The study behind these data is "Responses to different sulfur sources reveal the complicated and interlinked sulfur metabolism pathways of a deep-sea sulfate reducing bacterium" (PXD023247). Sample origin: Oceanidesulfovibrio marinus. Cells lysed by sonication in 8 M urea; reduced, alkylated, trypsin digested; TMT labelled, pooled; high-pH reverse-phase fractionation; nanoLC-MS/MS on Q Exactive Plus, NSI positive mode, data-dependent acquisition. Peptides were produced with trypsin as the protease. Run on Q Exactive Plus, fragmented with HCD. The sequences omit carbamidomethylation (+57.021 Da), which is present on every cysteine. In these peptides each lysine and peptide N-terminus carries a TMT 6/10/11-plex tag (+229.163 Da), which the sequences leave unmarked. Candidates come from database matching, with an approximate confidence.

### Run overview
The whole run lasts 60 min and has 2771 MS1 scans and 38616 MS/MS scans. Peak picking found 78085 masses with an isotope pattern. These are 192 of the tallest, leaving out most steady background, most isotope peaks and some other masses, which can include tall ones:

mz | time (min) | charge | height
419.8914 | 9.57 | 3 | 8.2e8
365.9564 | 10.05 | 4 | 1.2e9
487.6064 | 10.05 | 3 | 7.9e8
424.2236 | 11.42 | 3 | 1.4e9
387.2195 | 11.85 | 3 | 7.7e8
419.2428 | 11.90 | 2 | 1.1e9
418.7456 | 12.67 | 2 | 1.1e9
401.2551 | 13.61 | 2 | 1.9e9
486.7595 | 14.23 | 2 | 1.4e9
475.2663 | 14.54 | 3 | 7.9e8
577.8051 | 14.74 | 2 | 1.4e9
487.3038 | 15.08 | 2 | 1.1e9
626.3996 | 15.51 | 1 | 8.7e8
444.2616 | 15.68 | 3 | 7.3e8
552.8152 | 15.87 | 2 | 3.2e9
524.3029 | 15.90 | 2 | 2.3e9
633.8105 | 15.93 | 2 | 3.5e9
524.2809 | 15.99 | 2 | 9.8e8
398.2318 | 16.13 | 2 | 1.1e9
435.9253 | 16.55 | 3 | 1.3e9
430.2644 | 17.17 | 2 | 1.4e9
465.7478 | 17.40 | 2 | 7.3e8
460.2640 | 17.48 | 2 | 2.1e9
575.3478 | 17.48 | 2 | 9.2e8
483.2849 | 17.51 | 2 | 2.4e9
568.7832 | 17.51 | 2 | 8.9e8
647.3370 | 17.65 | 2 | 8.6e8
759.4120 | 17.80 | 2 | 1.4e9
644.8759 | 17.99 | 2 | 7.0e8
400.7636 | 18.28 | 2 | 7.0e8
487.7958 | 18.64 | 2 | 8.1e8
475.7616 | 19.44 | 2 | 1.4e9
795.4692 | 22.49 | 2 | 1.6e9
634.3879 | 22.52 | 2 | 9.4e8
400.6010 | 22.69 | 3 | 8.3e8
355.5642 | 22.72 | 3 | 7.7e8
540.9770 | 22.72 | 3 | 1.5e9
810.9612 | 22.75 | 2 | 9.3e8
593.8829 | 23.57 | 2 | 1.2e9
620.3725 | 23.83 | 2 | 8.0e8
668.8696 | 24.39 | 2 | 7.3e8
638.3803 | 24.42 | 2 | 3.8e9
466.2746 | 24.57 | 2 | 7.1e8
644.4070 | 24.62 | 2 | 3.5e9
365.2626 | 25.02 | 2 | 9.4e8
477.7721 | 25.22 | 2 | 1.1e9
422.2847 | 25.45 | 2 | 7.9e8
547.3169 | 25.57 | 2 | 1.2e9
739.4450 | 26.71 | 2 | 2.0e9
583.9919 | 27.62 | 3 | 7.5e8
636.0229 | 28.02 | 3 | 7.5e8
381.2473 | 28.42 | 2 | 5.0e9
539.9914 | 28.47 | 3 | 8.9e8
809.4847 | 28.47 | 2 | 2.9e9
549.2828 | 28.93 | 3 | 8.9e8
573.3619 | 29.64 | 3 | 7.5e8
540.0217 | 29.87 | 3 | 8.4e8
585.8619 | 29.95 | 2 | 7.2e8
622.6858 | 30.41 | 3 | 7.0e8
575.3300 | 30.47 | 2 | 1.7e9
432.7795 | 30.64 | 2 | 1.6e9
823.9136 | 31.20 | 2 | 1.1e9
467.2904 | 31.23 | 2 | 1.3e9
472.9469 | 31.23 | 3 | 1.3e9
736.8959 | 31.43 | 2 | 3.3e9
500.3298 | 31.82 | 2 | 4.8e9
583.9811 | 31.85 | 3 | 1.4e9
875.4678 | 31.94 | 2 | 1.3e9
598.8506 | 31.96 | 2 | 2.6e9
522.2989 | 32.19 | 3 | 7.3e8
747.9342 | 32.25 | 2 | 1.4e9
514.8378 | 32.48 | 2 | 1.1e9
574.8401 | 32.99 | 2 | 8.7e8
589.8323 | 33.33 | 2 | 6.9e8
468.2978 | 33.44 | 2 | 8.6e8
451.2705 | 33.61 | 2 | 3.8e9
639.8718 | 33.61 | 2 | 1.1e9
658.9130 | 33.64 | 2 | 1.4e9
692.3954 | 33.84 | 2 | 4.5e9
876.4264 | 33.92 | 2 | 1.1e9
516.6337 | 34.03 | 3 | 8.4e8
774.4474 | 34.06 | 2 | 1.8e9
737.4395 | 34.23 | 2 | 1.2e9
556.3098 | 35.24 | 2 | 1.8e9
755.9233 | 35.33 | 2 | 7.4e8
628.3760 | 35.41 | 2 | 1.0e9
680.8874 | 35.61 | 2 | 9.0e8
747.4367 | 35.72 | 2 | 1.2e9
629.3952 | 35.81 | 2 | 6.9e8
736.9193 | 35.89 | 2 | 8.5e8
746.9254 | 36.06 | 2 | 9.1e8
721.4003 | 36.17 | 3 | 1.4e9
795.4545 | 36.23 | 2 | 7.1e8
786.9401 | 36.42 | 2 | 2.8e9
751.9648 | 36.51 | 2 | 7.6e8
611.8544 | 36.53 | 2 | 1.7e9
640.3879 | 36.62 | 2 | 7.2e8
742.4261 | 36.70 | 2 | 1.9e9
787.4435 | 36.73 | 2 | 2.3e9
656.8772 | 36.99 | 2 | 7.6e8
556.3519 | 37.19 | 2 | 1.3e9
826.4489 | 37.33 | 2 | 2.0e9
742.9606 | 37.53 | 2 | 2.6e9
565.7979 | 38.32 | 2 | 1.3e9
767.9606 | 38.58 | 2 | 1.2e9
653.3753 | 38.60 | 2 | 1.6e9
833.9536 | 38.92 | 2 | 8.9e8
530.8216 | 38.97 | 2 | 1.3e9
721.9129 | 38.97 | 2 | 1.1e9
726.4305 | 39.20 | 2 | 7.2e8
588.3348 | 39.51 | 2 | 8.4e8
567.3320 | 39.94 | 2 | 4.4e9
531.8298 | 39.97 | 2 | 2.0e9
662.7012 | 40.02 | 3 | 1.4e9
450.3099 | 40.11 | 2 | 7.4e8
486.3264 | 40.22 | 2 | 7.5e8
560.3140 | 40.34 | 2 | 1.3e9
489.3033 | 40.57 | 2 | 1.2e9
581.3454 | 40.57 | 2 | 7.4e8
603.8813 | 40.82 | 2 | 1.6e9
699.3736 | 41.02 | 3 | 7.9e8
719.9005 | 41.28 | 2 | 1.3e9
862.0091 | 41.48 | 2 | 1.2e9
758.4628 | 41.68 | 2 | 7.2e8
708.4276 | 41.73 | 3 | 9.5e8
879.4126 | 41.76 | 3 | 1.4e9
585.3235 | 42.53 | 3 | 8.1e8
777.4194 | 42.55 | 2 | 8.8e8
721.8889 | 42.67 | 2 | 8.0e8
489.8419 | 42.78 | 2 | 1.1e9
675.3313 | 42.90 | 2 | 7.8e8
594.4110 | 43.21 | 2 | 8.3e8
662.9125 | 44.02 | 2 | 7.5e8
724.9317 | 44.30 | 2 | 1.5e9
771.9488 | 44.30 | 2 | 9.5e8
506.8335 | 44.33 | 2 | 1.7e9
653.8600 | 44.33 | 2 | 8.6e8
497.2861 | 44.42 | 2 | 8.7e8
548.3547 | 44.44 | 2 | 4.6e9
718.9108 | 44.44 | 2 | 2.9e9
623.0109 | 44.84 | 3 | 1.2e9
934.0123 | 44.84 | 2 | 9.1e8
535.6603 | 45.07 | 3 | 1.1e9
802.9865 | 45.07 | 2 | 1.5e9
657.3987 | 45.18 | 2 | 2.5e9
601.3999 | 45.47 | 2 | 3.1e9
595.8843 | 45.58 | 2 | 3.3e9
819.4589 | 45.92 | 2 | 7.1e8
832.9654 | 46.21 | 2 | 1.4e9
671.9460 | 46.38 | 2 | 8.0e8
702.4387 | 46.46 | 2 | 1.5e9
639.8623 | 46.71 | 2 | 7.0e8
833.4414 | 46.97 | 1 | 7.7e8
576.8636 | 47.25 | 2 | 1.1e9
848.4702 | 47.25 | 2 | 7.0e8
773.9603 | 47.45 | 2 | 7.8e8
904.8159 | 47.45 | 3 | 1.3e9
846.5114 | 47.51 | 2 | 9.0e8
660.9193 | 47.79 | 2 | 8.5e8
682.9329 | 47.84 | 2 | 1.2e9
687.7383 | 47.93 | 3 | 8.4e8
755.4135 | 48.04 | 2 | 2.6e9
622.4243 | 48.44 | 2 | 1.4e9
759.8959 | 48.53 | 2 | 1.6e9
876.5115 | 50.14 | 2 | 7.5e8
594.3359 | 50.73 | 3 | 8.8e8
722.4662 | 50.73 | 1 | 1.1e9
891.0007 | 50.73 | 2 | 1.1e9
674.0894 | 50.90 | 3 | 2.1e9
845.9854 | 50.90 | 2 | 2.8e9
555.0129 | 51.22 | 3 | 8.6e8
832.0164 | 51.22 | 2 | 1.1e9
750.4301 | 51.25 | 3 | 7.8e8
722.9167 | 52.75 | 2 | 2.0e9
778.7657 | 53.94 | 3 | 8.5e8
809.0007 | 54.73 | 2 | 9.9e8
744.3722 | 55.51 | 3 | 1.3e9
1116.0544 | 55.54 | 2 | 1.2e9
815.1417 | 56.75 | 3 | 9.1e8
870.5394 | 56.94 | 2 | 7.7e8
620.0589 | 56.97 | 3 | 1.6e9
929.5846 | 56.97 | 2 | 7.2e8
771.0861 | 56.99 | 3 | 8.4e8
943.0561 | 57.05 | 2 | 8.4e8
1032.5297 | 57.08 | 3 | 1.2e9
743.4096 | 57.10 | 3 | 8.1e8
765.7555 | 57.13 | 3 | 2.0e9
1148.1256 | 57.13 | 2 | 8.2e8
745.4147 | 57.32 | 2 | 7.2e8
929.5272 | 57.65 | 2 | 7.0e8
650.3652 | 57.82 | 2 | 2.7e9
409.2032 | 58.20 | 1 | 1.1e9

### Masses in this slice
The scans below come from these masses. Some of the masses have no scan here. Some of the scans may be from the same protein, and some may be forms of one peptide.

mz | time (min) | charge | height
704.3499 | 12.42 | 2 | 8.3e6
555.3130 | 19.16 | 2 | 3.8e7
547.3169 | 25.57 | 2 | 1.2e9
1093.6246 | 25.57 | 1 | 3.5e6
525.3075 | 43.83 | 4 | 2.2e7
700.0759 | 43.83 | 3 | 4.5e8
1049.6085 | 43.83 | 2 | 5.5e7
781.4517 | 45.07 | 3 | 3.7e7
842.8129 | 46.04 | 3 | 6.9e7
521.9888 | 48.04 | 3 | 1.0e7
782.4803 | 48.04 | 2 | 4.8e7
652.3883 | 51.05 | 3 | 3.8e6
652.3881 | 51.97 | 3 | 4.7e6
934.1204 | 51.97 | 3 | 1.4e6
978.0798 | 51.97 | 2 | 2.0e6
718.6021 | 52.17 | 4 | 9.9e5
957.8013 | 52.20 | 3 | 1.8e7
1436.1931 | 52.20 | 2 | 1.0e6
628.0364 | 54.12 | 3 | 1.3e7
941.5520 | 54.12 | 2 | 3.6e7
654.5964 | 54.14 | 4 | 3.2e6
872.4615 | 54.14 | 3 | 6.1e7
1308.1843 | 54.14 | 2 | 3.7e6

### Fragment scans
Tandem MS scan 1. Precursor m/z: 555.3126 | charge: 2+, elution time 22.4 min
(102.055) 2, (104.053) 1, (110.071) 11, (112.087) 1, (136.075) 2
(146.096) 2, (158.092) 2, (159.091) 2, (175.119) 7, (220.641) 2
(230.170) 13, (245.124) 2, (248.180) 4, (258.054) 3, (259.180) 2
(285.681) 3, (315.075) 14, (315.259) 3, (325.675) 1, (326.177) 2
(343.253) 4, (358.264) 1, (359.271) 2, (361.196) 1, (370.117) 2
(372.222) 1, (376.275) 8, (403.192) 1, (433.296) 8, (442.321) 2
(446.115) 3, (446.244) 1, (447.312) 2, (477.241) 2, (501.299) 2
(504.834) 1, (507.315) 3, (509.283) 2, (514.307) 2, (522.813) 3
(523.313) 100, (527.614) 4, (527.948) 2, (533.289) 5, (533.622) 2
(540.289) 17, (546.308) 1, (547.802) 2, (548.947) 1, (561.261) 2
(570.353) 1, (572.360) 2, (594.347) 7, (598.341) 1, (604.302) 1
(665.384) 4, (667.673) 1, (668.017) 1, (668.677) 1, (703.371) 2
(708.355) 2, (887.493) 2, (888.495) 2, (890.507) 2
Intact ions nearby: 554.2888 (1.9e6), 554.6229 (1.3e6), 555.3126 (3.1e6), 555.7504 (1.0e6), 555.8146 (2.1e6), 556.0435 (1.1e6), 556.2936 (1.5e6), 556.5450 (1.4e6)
Possible identities:
* LVTM[Oxidation]TGSR: 0.90
Source protein: ABC transporter substrate-binding protein (DQK91_19555, A0A6P1ZEQ2)
Annotation:
immonium M 104.053
immonium R-NH3 112.087
y1-NH3 158.092
y1 175.119
tag ion 230.170
y2-NH3 245.124
a1 315.259
b1 343.253
y4-NH3 403.192
b2 442.321
precursor-CH4SO(2+) 523.313
precursor-H2O(2+) 546.308
y6-CH4SO 604.302
y7-CH4SO 703.371

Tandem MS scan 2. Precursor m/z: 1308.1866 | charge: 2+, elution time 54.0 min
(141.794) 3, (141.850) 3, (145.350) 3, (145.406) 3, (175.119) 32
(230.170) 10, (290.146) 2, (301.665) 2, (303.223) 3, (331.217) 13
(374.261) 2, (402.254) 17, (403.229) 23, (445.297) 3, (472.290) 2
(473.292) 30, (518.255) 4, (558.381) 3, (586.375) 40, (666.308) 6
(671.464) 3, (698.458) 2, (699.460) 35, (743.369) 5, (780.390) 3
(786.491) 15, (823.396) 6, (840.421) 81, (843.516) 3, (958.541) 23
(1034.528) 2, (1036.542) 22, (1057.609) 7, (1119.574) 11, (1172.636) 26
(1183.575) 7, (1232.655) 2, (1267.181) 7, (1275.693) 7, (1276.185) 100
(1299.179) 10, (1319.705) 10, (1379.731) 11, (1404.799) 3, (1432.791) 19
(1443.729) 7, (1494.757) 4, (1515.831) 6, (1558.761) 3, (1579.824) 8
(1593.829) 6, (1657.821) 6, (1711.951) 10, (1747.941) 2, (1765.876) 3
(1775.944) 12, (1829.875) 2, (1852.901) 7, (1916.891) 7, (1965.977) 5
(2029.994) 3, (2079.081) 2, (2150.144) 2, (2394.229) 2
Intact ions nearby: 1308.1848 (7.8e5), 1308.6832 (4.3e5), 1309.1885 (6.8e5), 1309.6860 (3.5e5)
Possible identities:
* TAALLSGDVDFIM[Oxidation]PVPPQDLDR: 0.99
Source protein: ABC transporter substrate-binding protein (DQK91_19555, A0A6P1ZEQ2)
Annotation:
y1 175.119
tag ion 230.170
y2 290.146
a1 303.223
b1 331.217
a2 374.261
b2 402.254
y3 403.229
a3 445.297
b3 473.292
y4 518.255
a4 558.381
b4 586.375
internal PPQDLD 666.308
a5 671.464
b5 699.460
y6 743.369
b6 786.491
y7-NH3 823.396
y7 840.421
b7 843.516
b8 958.541
y9 1036.542
b9 1057.609
y10-CH4SO 1119.574
b10 1172.636
y10 1183.575
y11-CH4SO 1232.655
precursor-CH4SO(2+) 1276.185
precursor-H2O(2+) 1299.179
b11 1319.705
y12-CH4SO 1379.731
a12 1404.799
b12 1432.791
y12 1443.729
y13-CH4SO 1494.757
b13-CH4SO 1515.831
y13 1558.761
b13 1579.824
y14-CH4SO 1593.829
y14 1657.821
b15-CH4SO 1711.951
a15 1747.941
y16-CH4SO 1765.876
b15 1775.944
y16 1829.875
y17-CH4SO 1852.901
y17 1916.891
y18 2029.994
y19-CH4SO 2079.081

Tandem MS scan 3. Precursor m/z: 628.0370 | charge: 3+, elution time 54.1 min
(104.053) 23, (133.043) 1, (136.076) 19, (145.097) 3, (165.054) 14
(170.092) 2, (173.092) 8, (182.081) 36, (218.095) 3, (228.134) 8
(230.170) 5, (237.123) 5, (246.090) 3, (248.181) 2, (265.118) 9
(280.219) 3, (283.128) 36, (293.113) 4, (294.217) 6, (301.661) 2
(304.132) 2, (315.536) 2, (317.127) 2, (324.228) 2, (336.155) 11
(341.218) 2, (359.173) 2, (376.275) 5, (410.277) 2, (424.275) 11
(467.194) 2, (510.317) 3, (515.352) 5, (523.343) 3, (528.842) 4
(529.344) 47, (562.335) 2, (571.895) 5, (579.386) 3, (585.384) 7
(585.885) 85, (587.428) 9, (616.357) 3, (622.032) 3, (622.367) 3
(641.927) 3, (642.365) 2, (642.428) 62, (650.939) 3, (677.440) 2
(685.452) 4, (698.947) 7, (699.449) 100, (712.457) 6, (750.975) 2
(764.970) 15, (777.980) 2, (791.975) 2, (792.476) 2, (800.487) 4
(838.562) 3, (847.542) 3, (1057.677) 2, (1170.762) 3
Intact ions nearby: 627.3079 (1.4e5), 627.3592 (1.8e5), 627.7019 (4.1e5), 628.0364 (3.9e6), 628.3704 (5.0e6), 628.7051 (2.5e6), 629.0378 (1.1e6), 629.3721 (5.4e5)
Possible identities:
* KPYPLLLNMATY: 0.99
Source protein: ABC transporter substrate-binding protein (DQK91_19555, A0A6P1ZEQ2)
Annotation:
immonium M 104.053
immonium Y 136.076
internal AT-CO 145.097
internal AT 173.092
y1 182.081
internal NM-CO 218.095
internal LN 228.134
tag ion 230.170
internal NM 246.090
y2-H2O 265.118
y2 283.128
b1(2+) 294.217
internal MAT 304.132
internal NMA 317.127
internal PLL 324.228
y3-H2O 336.155
internal LLN 341.218
internal LNM 359.173
b3(2+) 424.275
y4-H2O 467.194
b5(2+) 529.344
b6(2+) 585.885
b1 587.428
precursor-H2O(3+) 622.032
precursor-H2O(3+) isotope 622.367
b7(2+) 642.428
b8(2+) 699.449
b9(2+) 764.970
b10-NH3(2+) 791.975
b10-NH3(2+) isotope 792.476
b10(2+) 800.487
b3 847.542
b5 1057.677
b6 1170.762

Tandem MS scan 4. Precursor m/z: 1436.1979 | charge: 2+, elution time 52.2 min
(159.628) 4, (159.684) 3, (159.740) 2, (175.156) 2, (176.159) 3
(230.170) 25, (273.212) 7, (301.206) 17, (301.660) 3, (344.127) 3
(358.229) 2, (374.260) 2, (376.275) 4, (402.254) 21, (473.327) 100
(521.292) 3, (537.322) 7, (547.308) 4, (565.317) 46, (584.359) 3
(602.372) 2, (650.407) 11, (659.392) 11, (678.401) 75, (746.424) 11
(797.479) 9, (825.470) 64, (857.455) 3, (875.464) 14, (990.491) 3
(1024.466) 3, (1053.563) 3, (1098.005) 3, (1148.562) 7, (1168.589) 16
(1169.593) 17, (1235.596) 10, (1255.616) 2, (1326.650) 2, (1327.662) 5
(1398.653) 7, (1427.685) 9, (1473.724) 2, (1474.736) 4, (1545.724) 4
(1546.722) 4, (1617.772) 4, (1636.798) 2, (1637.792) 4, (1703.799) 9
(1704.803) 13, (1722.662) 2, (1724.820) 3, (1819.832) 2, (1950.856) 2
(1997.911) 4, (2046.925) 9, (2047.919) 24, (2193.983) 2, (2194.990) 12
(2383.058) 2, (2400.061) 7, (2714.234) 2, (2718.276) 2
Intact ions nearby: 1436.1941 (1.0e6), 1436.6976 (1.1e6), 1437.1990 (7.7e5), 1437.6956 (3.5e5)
Possible identities:
* ATYIFPMDSAFYSGTDESGEPK: 0.99
Source protein: ABC transporter substrate-binding protein (DQK91_19555, A0A6P1ZEQ2)
Annotation:
tag ion 230.170
a1 273.212
b1 301.206
internal PMD 344.127
a2 374.260
y1 376.275
b2 402.254
y2 473.327
a3 537.322
b3-H2O 547.308
b3 565.317
y3-H2O 584.359
y3 602.372
a4 650.407
y4 659.392
b4 678.401
y5 746.424
a5 797.479
b5 825.470
y6-H2O 857.455
y6 875.464
y7 990.491
b7 1053.563
y9 1148.562
b8 1168.589
b8 isotope 1169.593
y10 1235.596
b9 1255.616
b10 1326.650
y11 1398.653
precursor-NH3(2+) 1427.685
b11 1473.724
y12 1545.724
y12 isotope 1546.722
b12 1636.798
y14 1703.799
y14 isotope 1704.803
y17 2046.925
y18 2193.983
b18-H2O 2194.990

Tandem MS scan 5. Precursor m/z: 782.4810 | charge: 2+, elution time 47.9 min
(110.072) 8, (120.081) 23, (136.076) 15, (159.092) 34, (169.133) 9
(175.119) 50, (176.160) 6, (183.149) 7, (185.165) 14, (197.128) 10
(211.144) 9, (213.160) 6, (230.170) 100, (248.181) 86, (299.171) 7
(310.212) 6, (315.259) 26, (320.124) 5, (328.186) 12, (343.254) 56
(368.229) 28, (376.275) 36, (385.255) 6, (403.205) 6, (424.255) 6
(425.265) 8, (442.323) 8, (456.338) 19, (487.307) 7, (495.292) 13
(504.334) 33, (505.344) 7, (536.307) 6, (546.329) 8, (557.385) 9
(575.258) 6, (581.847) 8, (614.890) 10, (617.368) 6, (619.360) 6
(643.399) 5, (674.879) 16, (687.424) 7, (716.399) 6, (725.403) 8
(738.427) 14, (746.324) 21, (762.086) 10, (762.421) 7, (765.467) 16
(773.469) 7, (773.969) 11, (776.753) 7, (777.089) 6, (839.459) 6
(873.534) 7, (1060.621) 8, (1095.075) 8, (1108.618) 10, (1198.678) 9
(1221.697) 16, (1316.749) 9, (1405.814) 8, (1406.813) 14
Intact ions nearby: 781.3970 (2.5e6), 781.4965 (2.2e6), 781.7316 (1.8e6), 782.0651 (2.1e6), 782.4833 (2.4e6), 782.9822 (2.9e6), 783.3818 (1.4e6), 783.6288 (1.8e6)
Possible identities:
* IITFQLN[Deamidated]QK: 0.98
Source protein: ABC transporter substrate-binding protein (DQK91_19555, A0A6P1ZEQ2)
Annotation:
immonium F 120.081
tag ion 230.170
a1 315.259
b1 343.254
y1 376.275
b2 456.338
y2-NH3 487.307
y2 504.334
b3 557.385
y3 619.360
precursor-H2O(2+) 773.469
precursor-NH3(2+) 773.969
b7 1060.621
y7 1108.618
y8 1221.697

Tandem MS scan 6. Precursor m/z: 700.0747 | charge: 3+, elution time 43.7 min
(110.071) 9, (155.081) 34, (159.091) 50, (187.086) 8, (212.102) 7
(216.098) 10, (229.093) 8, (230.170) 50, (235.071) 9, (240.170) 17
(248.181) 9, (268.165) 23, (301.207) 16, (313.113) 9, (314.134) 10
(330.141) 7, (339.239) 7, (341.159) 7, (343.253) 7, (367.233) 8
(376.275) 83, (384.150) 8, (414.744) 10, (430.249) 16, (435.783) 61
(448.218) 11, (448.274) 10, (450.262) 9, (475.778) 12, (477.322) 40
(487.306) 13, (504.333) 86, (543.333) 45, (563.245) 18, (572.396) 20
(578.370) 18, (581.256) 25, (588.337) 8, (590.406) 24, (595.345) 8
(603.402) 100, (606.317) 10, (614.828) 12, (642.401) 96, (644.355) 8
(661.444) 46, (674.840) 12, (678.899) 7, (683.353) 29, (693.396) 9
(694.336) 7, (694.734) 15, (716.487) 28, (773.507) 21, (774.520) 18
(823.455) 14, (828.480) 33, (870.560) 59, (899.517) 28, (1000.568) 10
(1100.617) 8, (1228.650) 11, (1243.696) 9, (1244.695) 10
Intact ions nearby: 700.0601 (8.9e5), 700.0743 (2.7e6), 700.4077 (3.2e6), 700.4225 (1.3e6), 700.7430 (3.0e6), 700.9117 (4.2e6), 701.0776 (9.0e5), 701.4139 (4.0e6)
Possible identities:
* EAIVWATNNPGIVQK: 0.98
Source protein: ABC transporter substrate-binding protein (DQK91_19555, A0A6P1ZEQ2)
Annotation:
internal PG 155.081
immonium W 159.091
internal NP 212.102
internal TN 216.098
internal NN 229.093
tag ion 230.170
internal PGI 268.165
internal TNN 330.141
internal PGIV 367.233
y1 376.275
b2 430.249
y6(2+) 435.783
y2-NH3 487.306
y2 504.333
b3 543.333
y3 603.402
b4 642.401
y4 716.487
y5 773.507
b5 828.480
y6 870.560
b6 899.517
b7 1000.568
b9 1228.650

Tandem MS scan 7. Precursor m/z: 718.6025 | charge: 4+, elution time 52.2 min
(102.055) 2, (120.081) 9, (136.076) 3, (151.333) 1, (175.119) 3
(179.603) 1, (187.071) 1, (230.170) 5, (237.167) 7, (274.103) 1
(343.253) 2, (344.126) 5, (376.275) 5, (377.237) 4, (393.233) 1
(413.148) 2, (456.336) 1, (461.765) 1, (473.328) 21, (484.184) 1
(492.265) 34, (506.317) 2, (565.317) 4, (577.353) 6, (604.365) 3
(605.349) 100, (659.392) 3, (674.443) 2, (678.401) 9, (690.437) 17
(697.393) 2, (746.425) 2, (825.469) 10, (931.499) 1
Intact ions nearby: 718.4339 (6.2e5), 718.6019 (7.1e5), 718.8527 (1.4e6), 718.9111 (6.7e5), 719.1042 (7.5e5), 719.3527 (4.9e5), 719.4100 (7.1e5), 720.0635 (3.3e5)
The same neutral mass as scan 4, at another charge and at about the same time. Recurring here: that scan's b3, b4, b5, y1, y2, y4 and y5.
Possible identities:
* ATYIFPMDSAFYSGTDESGEPK: 0.90
Source protein: ABC transporter substrate-binding protein (DQK91_19555, A0A6P1ZEQ2)
Annotation:
immonium E 102.055
immonium F 120.081
immonium Y 136.076
tag ion 230.170
y2(2+) 237.167
internal DSA 274.103
internal PMD 344.126
y1 376.275
y2 473.328
b3 565.317
y4 659.392
b4 678.401
y5 746.425
b5 825.469

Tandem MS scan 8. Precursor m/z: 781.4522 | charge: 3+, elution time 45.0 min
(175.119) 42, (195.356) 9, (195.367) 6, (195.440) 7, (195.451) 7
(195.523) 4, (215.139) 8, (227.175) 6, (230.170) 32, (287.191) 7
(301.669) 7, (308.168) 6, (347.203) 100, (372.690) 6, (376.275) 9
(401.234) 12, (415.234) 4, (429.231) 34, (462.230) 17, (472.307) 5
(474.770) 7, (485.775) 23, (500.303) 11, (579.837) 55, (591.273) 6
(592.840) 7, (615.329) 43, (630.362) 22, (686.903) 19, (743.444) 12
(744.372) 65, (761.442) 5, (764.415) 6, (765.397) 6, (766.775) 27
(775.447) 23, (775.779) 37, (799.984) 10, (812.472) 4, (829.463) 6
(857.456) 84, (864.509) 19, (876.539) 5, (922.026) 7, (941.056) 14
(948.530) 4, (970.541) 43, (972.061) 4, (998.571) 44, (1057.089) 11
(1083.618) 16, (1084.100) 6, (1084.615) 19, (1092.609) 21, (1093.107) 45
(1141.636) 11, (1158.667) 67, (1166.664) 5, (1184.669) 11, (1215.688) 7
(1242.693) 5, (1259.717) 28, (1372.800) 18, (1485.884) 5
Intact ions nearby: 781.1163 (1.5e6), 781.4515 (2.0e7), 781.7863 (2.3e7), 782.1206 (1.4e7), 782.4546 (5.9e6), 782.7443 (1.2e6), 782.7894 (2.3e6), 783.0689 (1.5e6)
Possible identities:
* GNVDEIILTPIKEDATR: 0.99
Source protein: ABC transporter substrate-binding protein (DQK91_19555, A0A6P1ZEQ2)
Annotation:
y1 175.119
internal LT 215.139
internal II 227.175
tag ion 230.170
b1 287.191
y3 347.203
b2 401.234
y4 462.230
a3 472.307
y6(2+) 474.770
b3 500.303
y8(2+) 579.837
y5 591.273
b4 615.329
y9(2+) 630.362
y10(2+) 686.903
y11(2+) 743.444
b5 744.372
precursor-H2O(3+) 775.447
precursor-NH3(3+) 775.779
y12(2+) 799.984
internal PIKED 812.472
a6 829.463
b6 857.456
y13(2+) 864.509
b12(2+) 876.539
y14(2+) 922.026
b13(2+) 941.056
y6 948.530
b7 970.541
b14(2+) 998.571
b8 1083.618
b16(2+) 1084.615
y8-NH3 1141.636
y8 1158.667
b9-H2O 1166.664
b9 1184.669
y9-NH3 1242.693
y9 1259.717
y10 1372.800
y11 1485.884

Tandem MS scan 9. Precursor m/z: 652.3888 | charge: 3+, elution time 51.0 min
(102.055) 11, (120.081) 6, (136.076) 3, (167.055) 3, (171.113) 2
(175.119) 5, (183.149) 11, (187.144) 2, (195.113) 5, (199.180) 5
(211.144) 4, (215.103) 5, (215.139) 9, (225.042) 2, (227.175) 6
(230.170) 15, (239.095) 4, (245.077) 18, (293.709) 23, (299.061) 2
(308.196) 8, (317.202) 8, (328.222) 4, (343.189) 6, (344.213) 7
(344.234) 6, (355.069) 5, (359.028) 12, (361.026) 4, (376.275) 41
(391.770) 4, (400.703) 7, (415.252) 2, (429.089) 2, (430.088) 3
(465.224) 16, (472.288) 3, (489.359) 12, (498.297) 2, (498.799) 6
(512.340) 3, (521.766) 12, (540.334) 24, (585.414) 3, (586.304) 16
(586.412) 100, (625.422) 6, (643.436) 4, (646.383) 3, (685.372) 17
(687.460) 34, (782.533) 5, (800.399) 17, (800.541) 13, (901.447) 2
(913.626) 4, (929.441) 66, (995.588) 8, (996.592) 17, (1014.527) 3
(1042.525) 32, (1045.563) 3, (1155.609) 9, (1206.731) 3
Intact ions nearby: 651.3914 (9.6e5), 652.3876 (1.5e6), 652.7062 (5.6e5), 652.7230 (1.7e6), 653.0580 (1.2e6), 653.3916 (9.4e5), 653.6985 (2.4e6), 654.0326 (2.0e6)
Possible identities:
* SPGN[Deamidated]VDEIILTPIK: 0.95
Source protein: ABC transporter substrate-binding protein (DQK91_19555, A0A6P1ZEQ2)
Annotation:
immonium E 102.055
internal PI-CO 183.149
internal LT-CO 187.144
internal II-CO 199.180
internal PI 211.144
internal N[Deamidated]V 215.103
internal LT 215.139
internal II 227.175
tag ion 230.170
internal DE 245.077
y3(2+) 293.709
b1 317.202
internal ILT 328.222
y4(2+) 344.234
y1 376.275
y5-H2O(2+) 391.770
y2 489.359
b4 586.304
y3 586.412
precursor-H2O(3+) 646.383
b5 685.372
y4 687.460
y5-H2O 782.533
b6 800.399
y5 800.541
a7 901.447
y6 913.626
b7 929.441
a8 1014.527
b8 1042.525
b9 1155.609

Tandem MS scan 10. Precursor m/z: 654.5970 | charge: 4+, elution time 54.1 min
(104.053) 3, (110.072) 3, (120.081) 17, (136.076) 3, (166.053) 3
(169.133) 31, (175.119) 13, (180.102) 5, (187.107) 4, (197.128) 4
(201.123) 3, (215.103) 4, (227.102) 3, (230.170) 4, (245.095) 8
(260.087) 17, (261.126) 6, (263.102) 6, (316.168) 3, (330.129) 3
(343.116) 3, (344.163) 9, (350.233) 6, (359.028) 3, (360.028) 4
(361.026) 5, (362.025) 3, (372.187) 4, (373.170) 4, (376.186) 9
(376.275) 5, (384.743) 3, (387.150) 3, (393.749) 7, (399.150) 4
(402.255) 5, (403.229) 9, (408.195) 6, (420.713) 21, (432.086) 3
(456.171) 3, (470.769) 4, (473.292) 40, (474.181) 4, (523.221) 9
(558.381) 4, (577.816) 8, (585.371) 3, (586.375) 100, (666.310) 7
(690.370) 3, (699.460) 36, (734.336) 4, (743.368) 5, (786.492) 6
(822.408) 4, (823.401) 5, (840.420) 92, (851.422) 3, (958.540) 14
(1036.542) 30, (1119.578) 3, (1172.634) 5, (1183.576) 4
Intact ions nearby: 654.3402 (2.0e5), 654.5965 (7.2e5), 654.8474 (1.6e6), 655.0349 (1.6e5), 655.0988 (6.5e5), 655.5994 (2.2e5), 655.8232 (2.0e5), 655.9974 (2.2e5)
The same neutral mass as scan 2, in a different charge state and at about the same time. Shared peaks include scan 2's b8, b10, y1, y3, y6, y7, y9 and y10.
Possible identities:
* TAALLSGDVDFIM[Oxidation]PVPPQDLDR: 0.99
Source protein: ABC transporter substrate-binding protein (DQK91_19555, A0A6P1ZEQ2)
Annotation:
immonium M 104.053
immonium F 120.081
internal PV-CO 169.133
y1 175.119
internal DV-CO 187.107
internal PV 197.128
internal LS 201.123
internal DV 215.103
tag ion 230.170
internal M[Oxidation]P 245.095
internal SGD 260.087
internal IM[Oxidation] 261.126
internal DF 263.102
internal DVD 330.129
internal M[Oxidation]PV 344.163
y6(2+) 372.187
internal LSGD 373.170
internal DFI 376.186
internal GDVD 387.150
b2 402.255
y3 403.229
internal FIM[Oxidation] 408.195
y7(2+) 420.713
b3 473.292
internal DFIM[Oxidation] 523.221
a4 558.381
b4 586.375
internal PPQDLD 666.310
b5 699.460
y6 743.368
b6 786.492
y7-H2O 822.408
y7-NH3 823.401
y7 840.420
b8 958.540
y9 1036.542
y10-CH4SO 1119.578
b10 1172.634
y10 1183.576

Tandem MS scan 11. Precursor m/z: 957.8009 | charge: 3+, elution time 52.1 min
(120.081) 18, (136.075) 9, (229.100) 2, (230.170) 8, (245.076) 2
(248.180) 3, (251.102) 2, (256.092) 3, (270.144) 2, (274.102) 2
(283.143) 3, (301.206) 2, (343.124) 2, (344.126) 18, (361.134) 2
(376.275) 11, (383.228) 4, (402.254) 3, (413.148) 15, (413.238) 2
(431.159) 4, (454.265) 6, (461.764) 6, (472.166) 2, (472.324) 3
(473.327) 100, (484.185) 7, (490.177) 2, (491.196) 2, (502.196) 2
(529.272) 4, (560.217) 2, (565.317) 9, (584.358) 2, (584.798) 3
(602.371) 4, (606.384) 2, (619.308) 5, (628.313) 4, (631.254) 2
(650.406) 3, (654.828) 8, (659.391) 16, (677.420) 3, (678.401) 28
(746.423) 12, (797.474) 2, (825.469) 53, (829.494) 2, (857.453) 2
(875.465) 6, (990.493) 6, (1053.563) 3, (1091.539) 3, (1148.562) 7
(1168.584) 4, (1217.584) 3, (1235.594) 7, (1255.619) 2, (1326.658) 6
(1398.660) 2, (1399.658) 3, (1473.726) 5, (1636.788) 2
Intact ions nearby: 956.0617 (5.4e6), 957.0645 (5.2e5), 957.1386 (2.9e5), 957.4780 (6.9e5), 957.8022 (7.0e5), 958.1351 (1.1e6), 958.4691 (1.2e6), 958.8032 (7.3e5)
Same neutral mass as scan 7, in a different charge state and at about the same time. Recurring here: that scan's b3, b4, b5, y1, y2, y4 and y5.
Possible identities:
* ATYIFPMDSAFYSGTDESGEPK: 0.99
Source protein: ABC transporter substrate-binding protein (DQK91_19555, A0A6P1ZEQ2)
Annotation:
immonium F 120.081
immonium Y 136.075
internal PM 229.100
tag ion 230.170
internal DE 245.076
internal YS 251.102
internal DSA-H2O 256.092
internal DSA 274.102
b1 301.206
internal PMD 344.126
internal SGTD 361.134
y1 376.275
b2 402.254
internal PMDS 431.159
y2 473.327
internal FPMD 491.196
internal PMDSA 502.196
b3 565.317
y3-H2O 584.358
y3 602.371
a4 650.406
y4 659.391
b4 678.401
y5 746.423
a5 797.474
b5 825.469
y6-H2O 857.453
y6 875.465
y7 990.493
b7 1053.563
y8 1091.539
y9 1148.562
b8 1168.584
y10-H2O 1217.584
y10 1235.594
b9 1255.619
b10 1326.658
y11 1398.660
y11 isotope 1399.658
b11 1473.726
b12 1636.788

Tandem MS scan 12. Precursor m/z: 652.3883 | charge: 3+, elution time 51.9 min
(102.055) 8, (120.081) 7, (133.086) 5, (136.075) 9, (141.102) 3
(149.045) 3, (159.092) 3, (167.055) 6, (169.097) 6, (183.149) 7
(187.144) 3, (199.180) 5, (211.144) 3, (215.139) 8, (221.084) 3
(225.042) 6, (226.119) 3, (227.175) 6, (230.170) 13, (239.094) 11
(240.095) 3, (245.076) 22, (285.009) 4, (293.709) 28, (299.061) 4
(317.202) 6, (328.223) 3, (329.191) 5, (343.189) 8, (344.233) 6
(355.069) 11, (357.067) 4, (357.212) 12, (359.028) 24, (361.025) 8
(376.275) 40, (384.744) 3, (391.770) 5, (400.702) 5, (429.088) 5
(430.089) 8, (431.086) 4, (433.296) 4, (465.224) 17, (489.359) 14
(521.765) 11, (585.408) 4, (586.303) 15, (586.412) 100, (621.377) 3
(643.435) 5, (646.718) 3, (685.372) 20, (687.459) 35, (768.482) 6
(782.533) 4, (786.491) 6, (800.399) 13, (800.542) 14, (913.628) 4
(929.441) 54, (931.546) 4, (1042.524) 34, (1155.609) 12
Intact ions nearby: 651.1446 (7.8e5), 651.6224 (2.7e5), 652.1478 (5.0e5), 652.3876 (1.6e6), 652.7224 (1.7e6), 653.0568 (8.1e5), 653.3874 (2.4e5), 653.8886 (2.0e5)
Same precursor as scan 9. Shared peaks include scan 9's y1, y2, y3, y3(2+), y4, y4(2+), y5 and y6.
Possible identities:
* SPGN[Deamidated]VDEIILTPIK: 0.95
Source protein: ABC transporter substrate-binding protein (DQK91_19555, A0A6P1ZEQ2)
Annotation:
immonium E 102.055
internal PI-CO 183.149
internal LT-CO 187.144
internal II-CO 199.180
internal PI 211.144
internal LT 215.139
internal II 227.175
tag ion 230.170
internal DE 245.076
y3(2+) 293.709
b1 317.202
internal ILT 328.223
y4(2+) 344.233
y1 376.275
y5-H2O(2+) 391.770
y2 489.359
b4 586.303
y3 586.412
b5 685.372
y4 687.459
y5-H2O 782.533
b6 800.399
y5 800.542
y6 913.628
b7 929.441
b8 1042.524
b9 1155.609

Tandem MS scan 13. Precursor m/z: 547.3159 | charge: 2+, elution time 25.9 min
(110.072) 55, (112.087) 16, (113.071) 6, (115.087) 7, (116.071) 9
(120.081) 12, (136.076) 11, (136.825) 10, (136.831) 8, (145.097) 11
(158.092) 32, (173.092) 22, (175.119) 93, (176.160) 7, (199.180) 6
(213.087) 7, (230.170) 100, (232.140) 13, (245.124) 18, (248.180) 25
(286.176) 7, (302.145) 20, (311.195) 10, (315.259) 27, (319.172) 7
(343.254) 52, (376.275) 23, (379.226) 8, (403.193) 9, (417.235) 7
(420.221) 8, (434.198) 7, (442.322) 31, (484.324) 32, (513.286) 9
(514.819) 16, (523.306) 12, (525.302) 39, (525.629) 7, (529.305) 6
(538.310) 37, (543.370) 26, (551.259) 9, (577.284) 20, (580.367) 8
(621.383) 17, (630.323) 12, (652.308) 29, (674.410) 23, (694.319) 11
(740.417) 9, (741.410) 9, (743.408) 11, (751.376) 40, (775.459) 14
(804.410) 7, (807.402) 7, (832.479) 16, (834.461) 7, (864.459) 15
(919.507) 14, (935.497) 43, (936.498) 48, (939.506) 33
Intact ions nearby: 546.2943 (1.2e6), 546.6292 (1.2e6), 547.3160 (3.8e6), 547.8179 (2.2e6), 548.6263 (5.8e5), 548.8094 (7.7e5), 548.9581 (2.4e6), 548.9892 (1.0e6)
Compared with scan 1, the neutral mass is about 15.99 Da lighter. The peaks in common include scan 1's b1, b2 and y1.
Possible identities:
* LVTMTGSR: 0.99
Source protein: ABC transporter substrate-binding protein (DQK91_19555, A0A6P1ZEQ2)
Annotation:
immonium R-NH3 112.087
y1-NH3 158.092
y1 175.119
tag ion 230.170
y2-NH3 245.124
y3-NH3 302.145
a1 315.259
y3 319.172
b1 343.254
y4-NH3 403.193
y4 420.221
b2 442.322
precursor-H2O(2+) 538.310
b3 543.370
y5 551.259
y6 652.308
b4 674.410
y7 751.376
b5 775.459
b6 832.479
b7 919.507
Probable co-eluting peptide: AM[Oxidation]ELNPDHPLVR, charge 3, m/z 546.29; its peaks: y4 484.324, b3 577.284, y5 621.383, b5 804.410

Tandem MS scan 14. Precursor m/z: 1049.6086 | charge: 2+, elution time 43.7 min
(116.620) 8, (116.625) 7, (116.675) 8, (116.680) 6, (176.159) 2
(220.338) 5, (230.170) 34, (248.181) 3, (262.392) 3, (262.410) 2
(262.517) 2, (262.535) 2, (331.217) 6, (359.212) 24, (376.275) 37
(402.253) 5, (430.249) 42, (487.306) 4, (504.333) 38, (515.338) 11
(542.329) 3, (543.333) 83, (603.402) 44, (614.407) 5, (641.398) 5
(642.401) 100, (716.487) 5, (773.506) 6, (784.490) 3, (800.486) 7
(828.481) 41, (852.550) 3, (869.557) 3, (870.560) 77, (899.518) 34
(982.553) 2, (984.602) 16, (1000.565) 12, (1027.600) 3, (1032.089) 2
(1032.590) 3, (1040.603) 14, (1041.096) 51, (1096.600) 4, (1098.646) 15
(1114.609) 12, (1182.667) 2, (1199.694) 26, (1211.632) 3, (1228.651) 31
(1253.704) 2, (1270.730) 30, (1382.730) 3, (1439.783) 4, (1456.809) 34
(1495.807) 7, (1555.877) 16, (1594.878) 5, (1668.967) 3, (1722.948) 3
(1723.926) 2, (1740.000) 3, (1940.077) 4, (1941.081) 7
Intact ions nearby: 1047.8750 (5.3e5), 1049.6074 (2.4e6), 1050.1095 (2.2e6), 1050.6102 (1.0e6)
Same neutral mass as scan 6, in a different charge state and at about the same time. Recurring here: scan 6's b7, b9, y1, y2, y3, y4, y5 and y6.
Possible identities:
* EAIVWATNNPGIVQK: 0.99
Source protein: ABC transporter substrate-binding protein (DQK91_19555, A0A6P1ZEQ2)
Annotation:
tag ion 230.170
a1 331.217
b1 359.212
y1 376.275
a2 402.253
b2 430.249
y2-NH3 487.306
y2 504.333
a3 515.338
b3 543.333
y3 603.402
a4 614.407
b4 642.401
y4 716.487
y5 773.506
a5 800.486
b5 828.481
y6 870.560
b6 899.518
b7-H2O 982.553
y7 984.602
b7 1000.565
precursor-H2O(2+) 1040.603
precursor-NH3(2+) 1041.096
b8-H2O 1096.600
y8 1098.646
b8 1114.609
y9-NH3 1182.667
y9 1199.694
b9-NH3 1211.632
b9 1228.651
y10-NH3 1253.704
y10 1270.730
b11 1382.730
y11-NH3 1439.783
y11 1456.809
b12 1495.807
y12 1555.877
b13 1594.878
y13 1668.967
b14 1722.948
y14 1740.000

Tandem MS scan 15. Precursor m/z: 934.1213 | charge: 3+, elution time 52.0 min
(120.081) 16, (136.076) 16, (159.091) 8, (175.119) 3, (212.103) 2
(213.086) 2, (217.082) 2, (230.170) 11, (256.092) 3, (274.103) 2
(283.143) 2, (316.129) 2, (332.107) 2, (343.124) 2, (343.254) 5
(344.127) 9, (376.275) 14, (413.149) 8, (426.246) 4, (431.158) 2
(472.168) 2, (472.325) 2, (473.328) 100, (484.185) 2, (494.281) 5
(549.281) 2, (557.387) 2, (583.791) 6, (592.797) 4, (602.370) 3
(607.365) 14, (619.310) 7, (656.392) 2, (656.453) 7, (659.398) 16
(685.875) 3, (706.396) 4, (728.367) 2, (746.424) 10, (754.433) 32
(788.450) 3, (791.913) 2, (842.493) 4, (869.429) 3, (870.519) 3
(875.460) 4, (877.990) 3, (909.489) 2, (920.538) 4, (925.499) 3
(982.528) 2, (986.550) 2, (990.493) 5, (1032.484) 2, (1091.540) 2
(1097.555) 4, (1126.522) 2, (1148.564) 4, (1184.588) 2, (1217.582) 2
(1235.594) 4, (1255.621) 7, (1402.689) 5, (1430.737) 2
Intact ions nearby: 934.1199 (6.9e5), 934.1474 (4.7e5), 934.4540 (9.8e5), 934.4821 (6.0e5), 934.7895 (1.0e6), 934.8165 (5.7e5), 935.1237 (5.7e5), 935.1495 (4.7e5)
Compared with scan 11, this peptide measures about 71.04 Da lighter. Recurring here: that scan's y3, y4, y5, y6, y7, y8, y9 and y10. Moved by the same mass: that scan's b3 to 494.281 (b2 here), b4 to 607.365 (b3 here), b5 to 754.433 (b4 here), b7 to 982.528 (b6 here), b8 to 1097.555 (b7 here).
Possible identities:
* TYIFPMDSAFYSGTDESGEPK: 0.99
Source protein: ABC transporter substrate-binding protein (DQK91_19555, A0A6P1ZEQ2)
Annotation:
immonium F 120.081
immonium Y 136.076
internal TD 217.082
tag ion 230.170
internal DSA-H2O 256.092
internal DSA 274.103
internal DES 332.107
internal PMD 344.127
y1 376.275
internal PMDS 431.158
y2 473.328
b2 494.281
y3 602.370
b3 607.365
y4 659.398
y5 746.424
b4 754.433
y6 875.460
b6 982.528
y7 990.493
y8 1091.540
b7 1097.555
y9 1148.564
b8 1184.588
y10-H2O 1217.582
y10 1235.594
b9 1255.621
b10 1402.689

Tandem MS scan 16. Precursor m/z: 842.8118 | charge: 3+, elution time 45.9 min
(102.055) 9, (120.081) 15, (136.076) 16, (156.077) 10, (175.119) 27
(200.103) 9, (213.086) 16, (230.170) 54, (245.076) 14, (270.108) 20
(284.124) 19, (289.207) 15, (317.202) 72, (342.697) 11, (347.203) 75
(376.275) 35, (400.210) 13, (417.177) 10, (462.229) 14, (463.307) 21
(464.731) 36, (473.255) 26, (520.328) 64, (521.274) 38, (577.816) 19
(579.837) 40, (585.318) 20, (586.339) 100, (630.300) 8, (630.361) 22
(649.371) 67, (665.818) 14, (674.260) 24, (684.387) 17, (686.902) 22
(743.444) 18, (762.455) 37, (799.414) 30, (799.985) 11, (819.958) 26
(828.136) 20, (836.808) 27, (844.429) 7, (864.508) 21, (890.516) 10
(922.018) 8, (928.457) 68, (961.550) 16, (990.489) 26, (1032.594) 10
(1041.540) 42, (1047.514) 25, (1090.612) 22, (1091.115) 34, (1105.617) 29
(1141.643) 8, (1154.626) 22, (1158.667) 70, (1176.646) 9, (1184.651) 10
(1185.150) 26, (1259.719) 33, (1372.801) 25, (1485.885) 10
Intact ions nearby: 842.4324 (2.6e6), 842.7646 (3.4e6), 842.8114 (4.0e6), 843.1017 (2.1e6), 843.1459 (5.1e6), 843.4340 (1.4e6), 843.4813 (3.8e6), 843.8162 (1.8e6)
Relative to scan 8, the neutral mass is about 184.08 Da heavier. Recurring here: that scan's y9(2+), y10, y10(2+), y11, y11(2+), y12(2+), y13(2+) and y14(2+). Shifted by that mass: scan 8's b2 to 585.318 (b4 here), b3 to 684.387 (b5 here), b4 to 799.414 (b6 here), b5 to 928.457 (b7 here), b6 to 1041.540 (b8 here).
Possible identities:
* SPGNVDEIILTPIKEDATR: 0.99
Source protein: ABC transporter substrate-binding protein (DQK91_19555, A0A6P1ZEQ2)
Annotation:
immonium E 102.055
y1 175.119
tag ion 230.170
internal DE 245.076
a1 289.207
b1 317.202
y3 347.203
y4 462.229
y8(2+) 579.837
b4 585.318
y9(2+) 630.361
b5 684.387
y10(2+) 686.902
y11(2+) 743.444
b6 799.414
y12(2+) 799.985
precursor-H2O(3+) 836.808
y13(2+) 864.508
y14(2+) 922.018
b7 928.457
b8 1041.540
b16(2+) 1090.612
b16(2+) isotope 1091.115
y18(2+) 1105.617
y8-NH3 1141.643
b9 1154.626
y8 1158.667
b18(2+) 1176.646
y9 1259.719
y10 1372.801
y11 1485.885

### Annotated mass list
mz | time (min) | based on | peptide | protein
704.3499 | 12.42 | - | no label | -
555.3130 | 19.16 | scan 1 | LVTM[Oxidation]TGSR | ABC transporter substrate-binding protein (A0A6P1ZEQ2)
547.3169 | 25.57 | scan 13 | LVTMTGSR | ABC transporter substrate-binding protein (A0A6P1ZEQ2)
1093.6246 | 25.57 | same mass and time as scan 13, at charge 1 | LVTMTGSR | ABC transporter substrate-binding protein (A0A6P1ZEQ2)
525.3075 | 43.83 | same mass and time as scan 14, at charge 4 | EAIVWATNNPGIVQK | ABC transporter substrate-binding protein (A0A6P1ZEQ2)
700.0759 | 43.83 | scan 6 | EAIVWATNNPGIVQK | ABC transporter substrate-binding protein (A0A6P1ZEQ2)
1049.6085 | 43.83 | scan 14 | EAIVWATNNPGIVQK | ABC transporter substrate-binding protein (A0A6P1ZEQ2)
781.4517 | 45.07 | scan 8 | GNVDEIILTPIKEDATR | ABC transporter substrate-binding protein (A0A6P1ZEQ2)
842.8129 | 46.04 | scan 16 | SPGNVDEIILTPIKEDATR | ABC transporter substrate-binding protein (A0A6P1ZEQ2)
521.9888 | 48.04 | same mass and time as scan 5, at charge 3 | IITFQLN[Deamidated]QK | ABC transporter substrate-binding protein (A0A6P1ZEQ2)
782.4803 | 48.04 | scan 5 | IITFQLN[Deamidated]QK | ABC transporter substrate-binding protein (A0A6P1ZEQ2)
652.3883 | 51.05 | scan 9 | SPGN[Deamidated]VDEIILTPIK | ABC transporter substrate-binding protein (A0A6P1ZEQ2)
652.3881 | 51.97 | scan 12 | SPGN[Deamidated]VDEIILTPIK | ABC transporter substrate-binding protein (A0A6P1ZEQ2)
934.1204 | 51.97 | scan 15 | TYIFPMDSAFYSGTDESGEPK | ABC transporter substrate-binding protein (A0A6P1ZEQ2)
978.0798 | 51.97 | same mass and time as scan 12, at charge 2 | SPGN[Deamidated]VDEIILTPIK | ABC transporter substrate-binding protein (A0A6P1ZEQ2)
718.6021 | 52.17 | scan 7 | ATYIFPMDSAFYSGTDESGEPK | ABC transporter substrate-binding protein (A0A6P1ZEQ2)
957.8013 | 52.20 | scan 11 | ATYIFPMDSAFYSGTDESGEPK | ABC transporter substrate-binding protein (A0A6P1ZEQ2)
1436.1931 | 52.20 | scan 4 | ATYIFPMDSAFYSGTDESGEPK | ABC transporter substrate-binding protein (A0A6P1ZEQ2)
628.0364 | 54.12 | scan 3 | KPYPLLLNMATY | ABC transporter substrate-binding protein (A0A6P1ZEQ2)
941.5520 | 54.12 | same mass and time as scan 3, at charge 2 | KPYPLLLNMATY | ABC transporter substrate-binding protein (A0A6P1ZEQ2)
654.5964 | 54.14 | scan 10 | TAALLSGDVDFIM[Oxidation]PVPPQDLDR | ABC transporter substrate-binding protein (A0A6P1ZEQ2)
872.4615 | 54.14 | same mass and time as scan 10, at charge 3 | TAALLSGDVDFIM[Oxidation]PVPPQDLDR | ABC transporter substrate-binding protein (A0A6P1ZEQ2)
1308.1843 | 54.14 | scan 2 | TAALLSGDVDFIM[Oxidation]PVPPQDLDR | ABC transporter substrate-binding protein (A0A6P1ZEQ2)

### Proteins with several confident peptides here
- Scans 1, 2, 3, 4, 5, 6, 7, 8, 9, 10, 11, 12, 13, 14, 15 and 16: 10 peptides of ABC transporter substrate-binding protein (DQK91_19555, A0A6P1ZEQ2). These scans cover residues 140-170, 215-255, 264-280 and 292-306 of its 516 residues.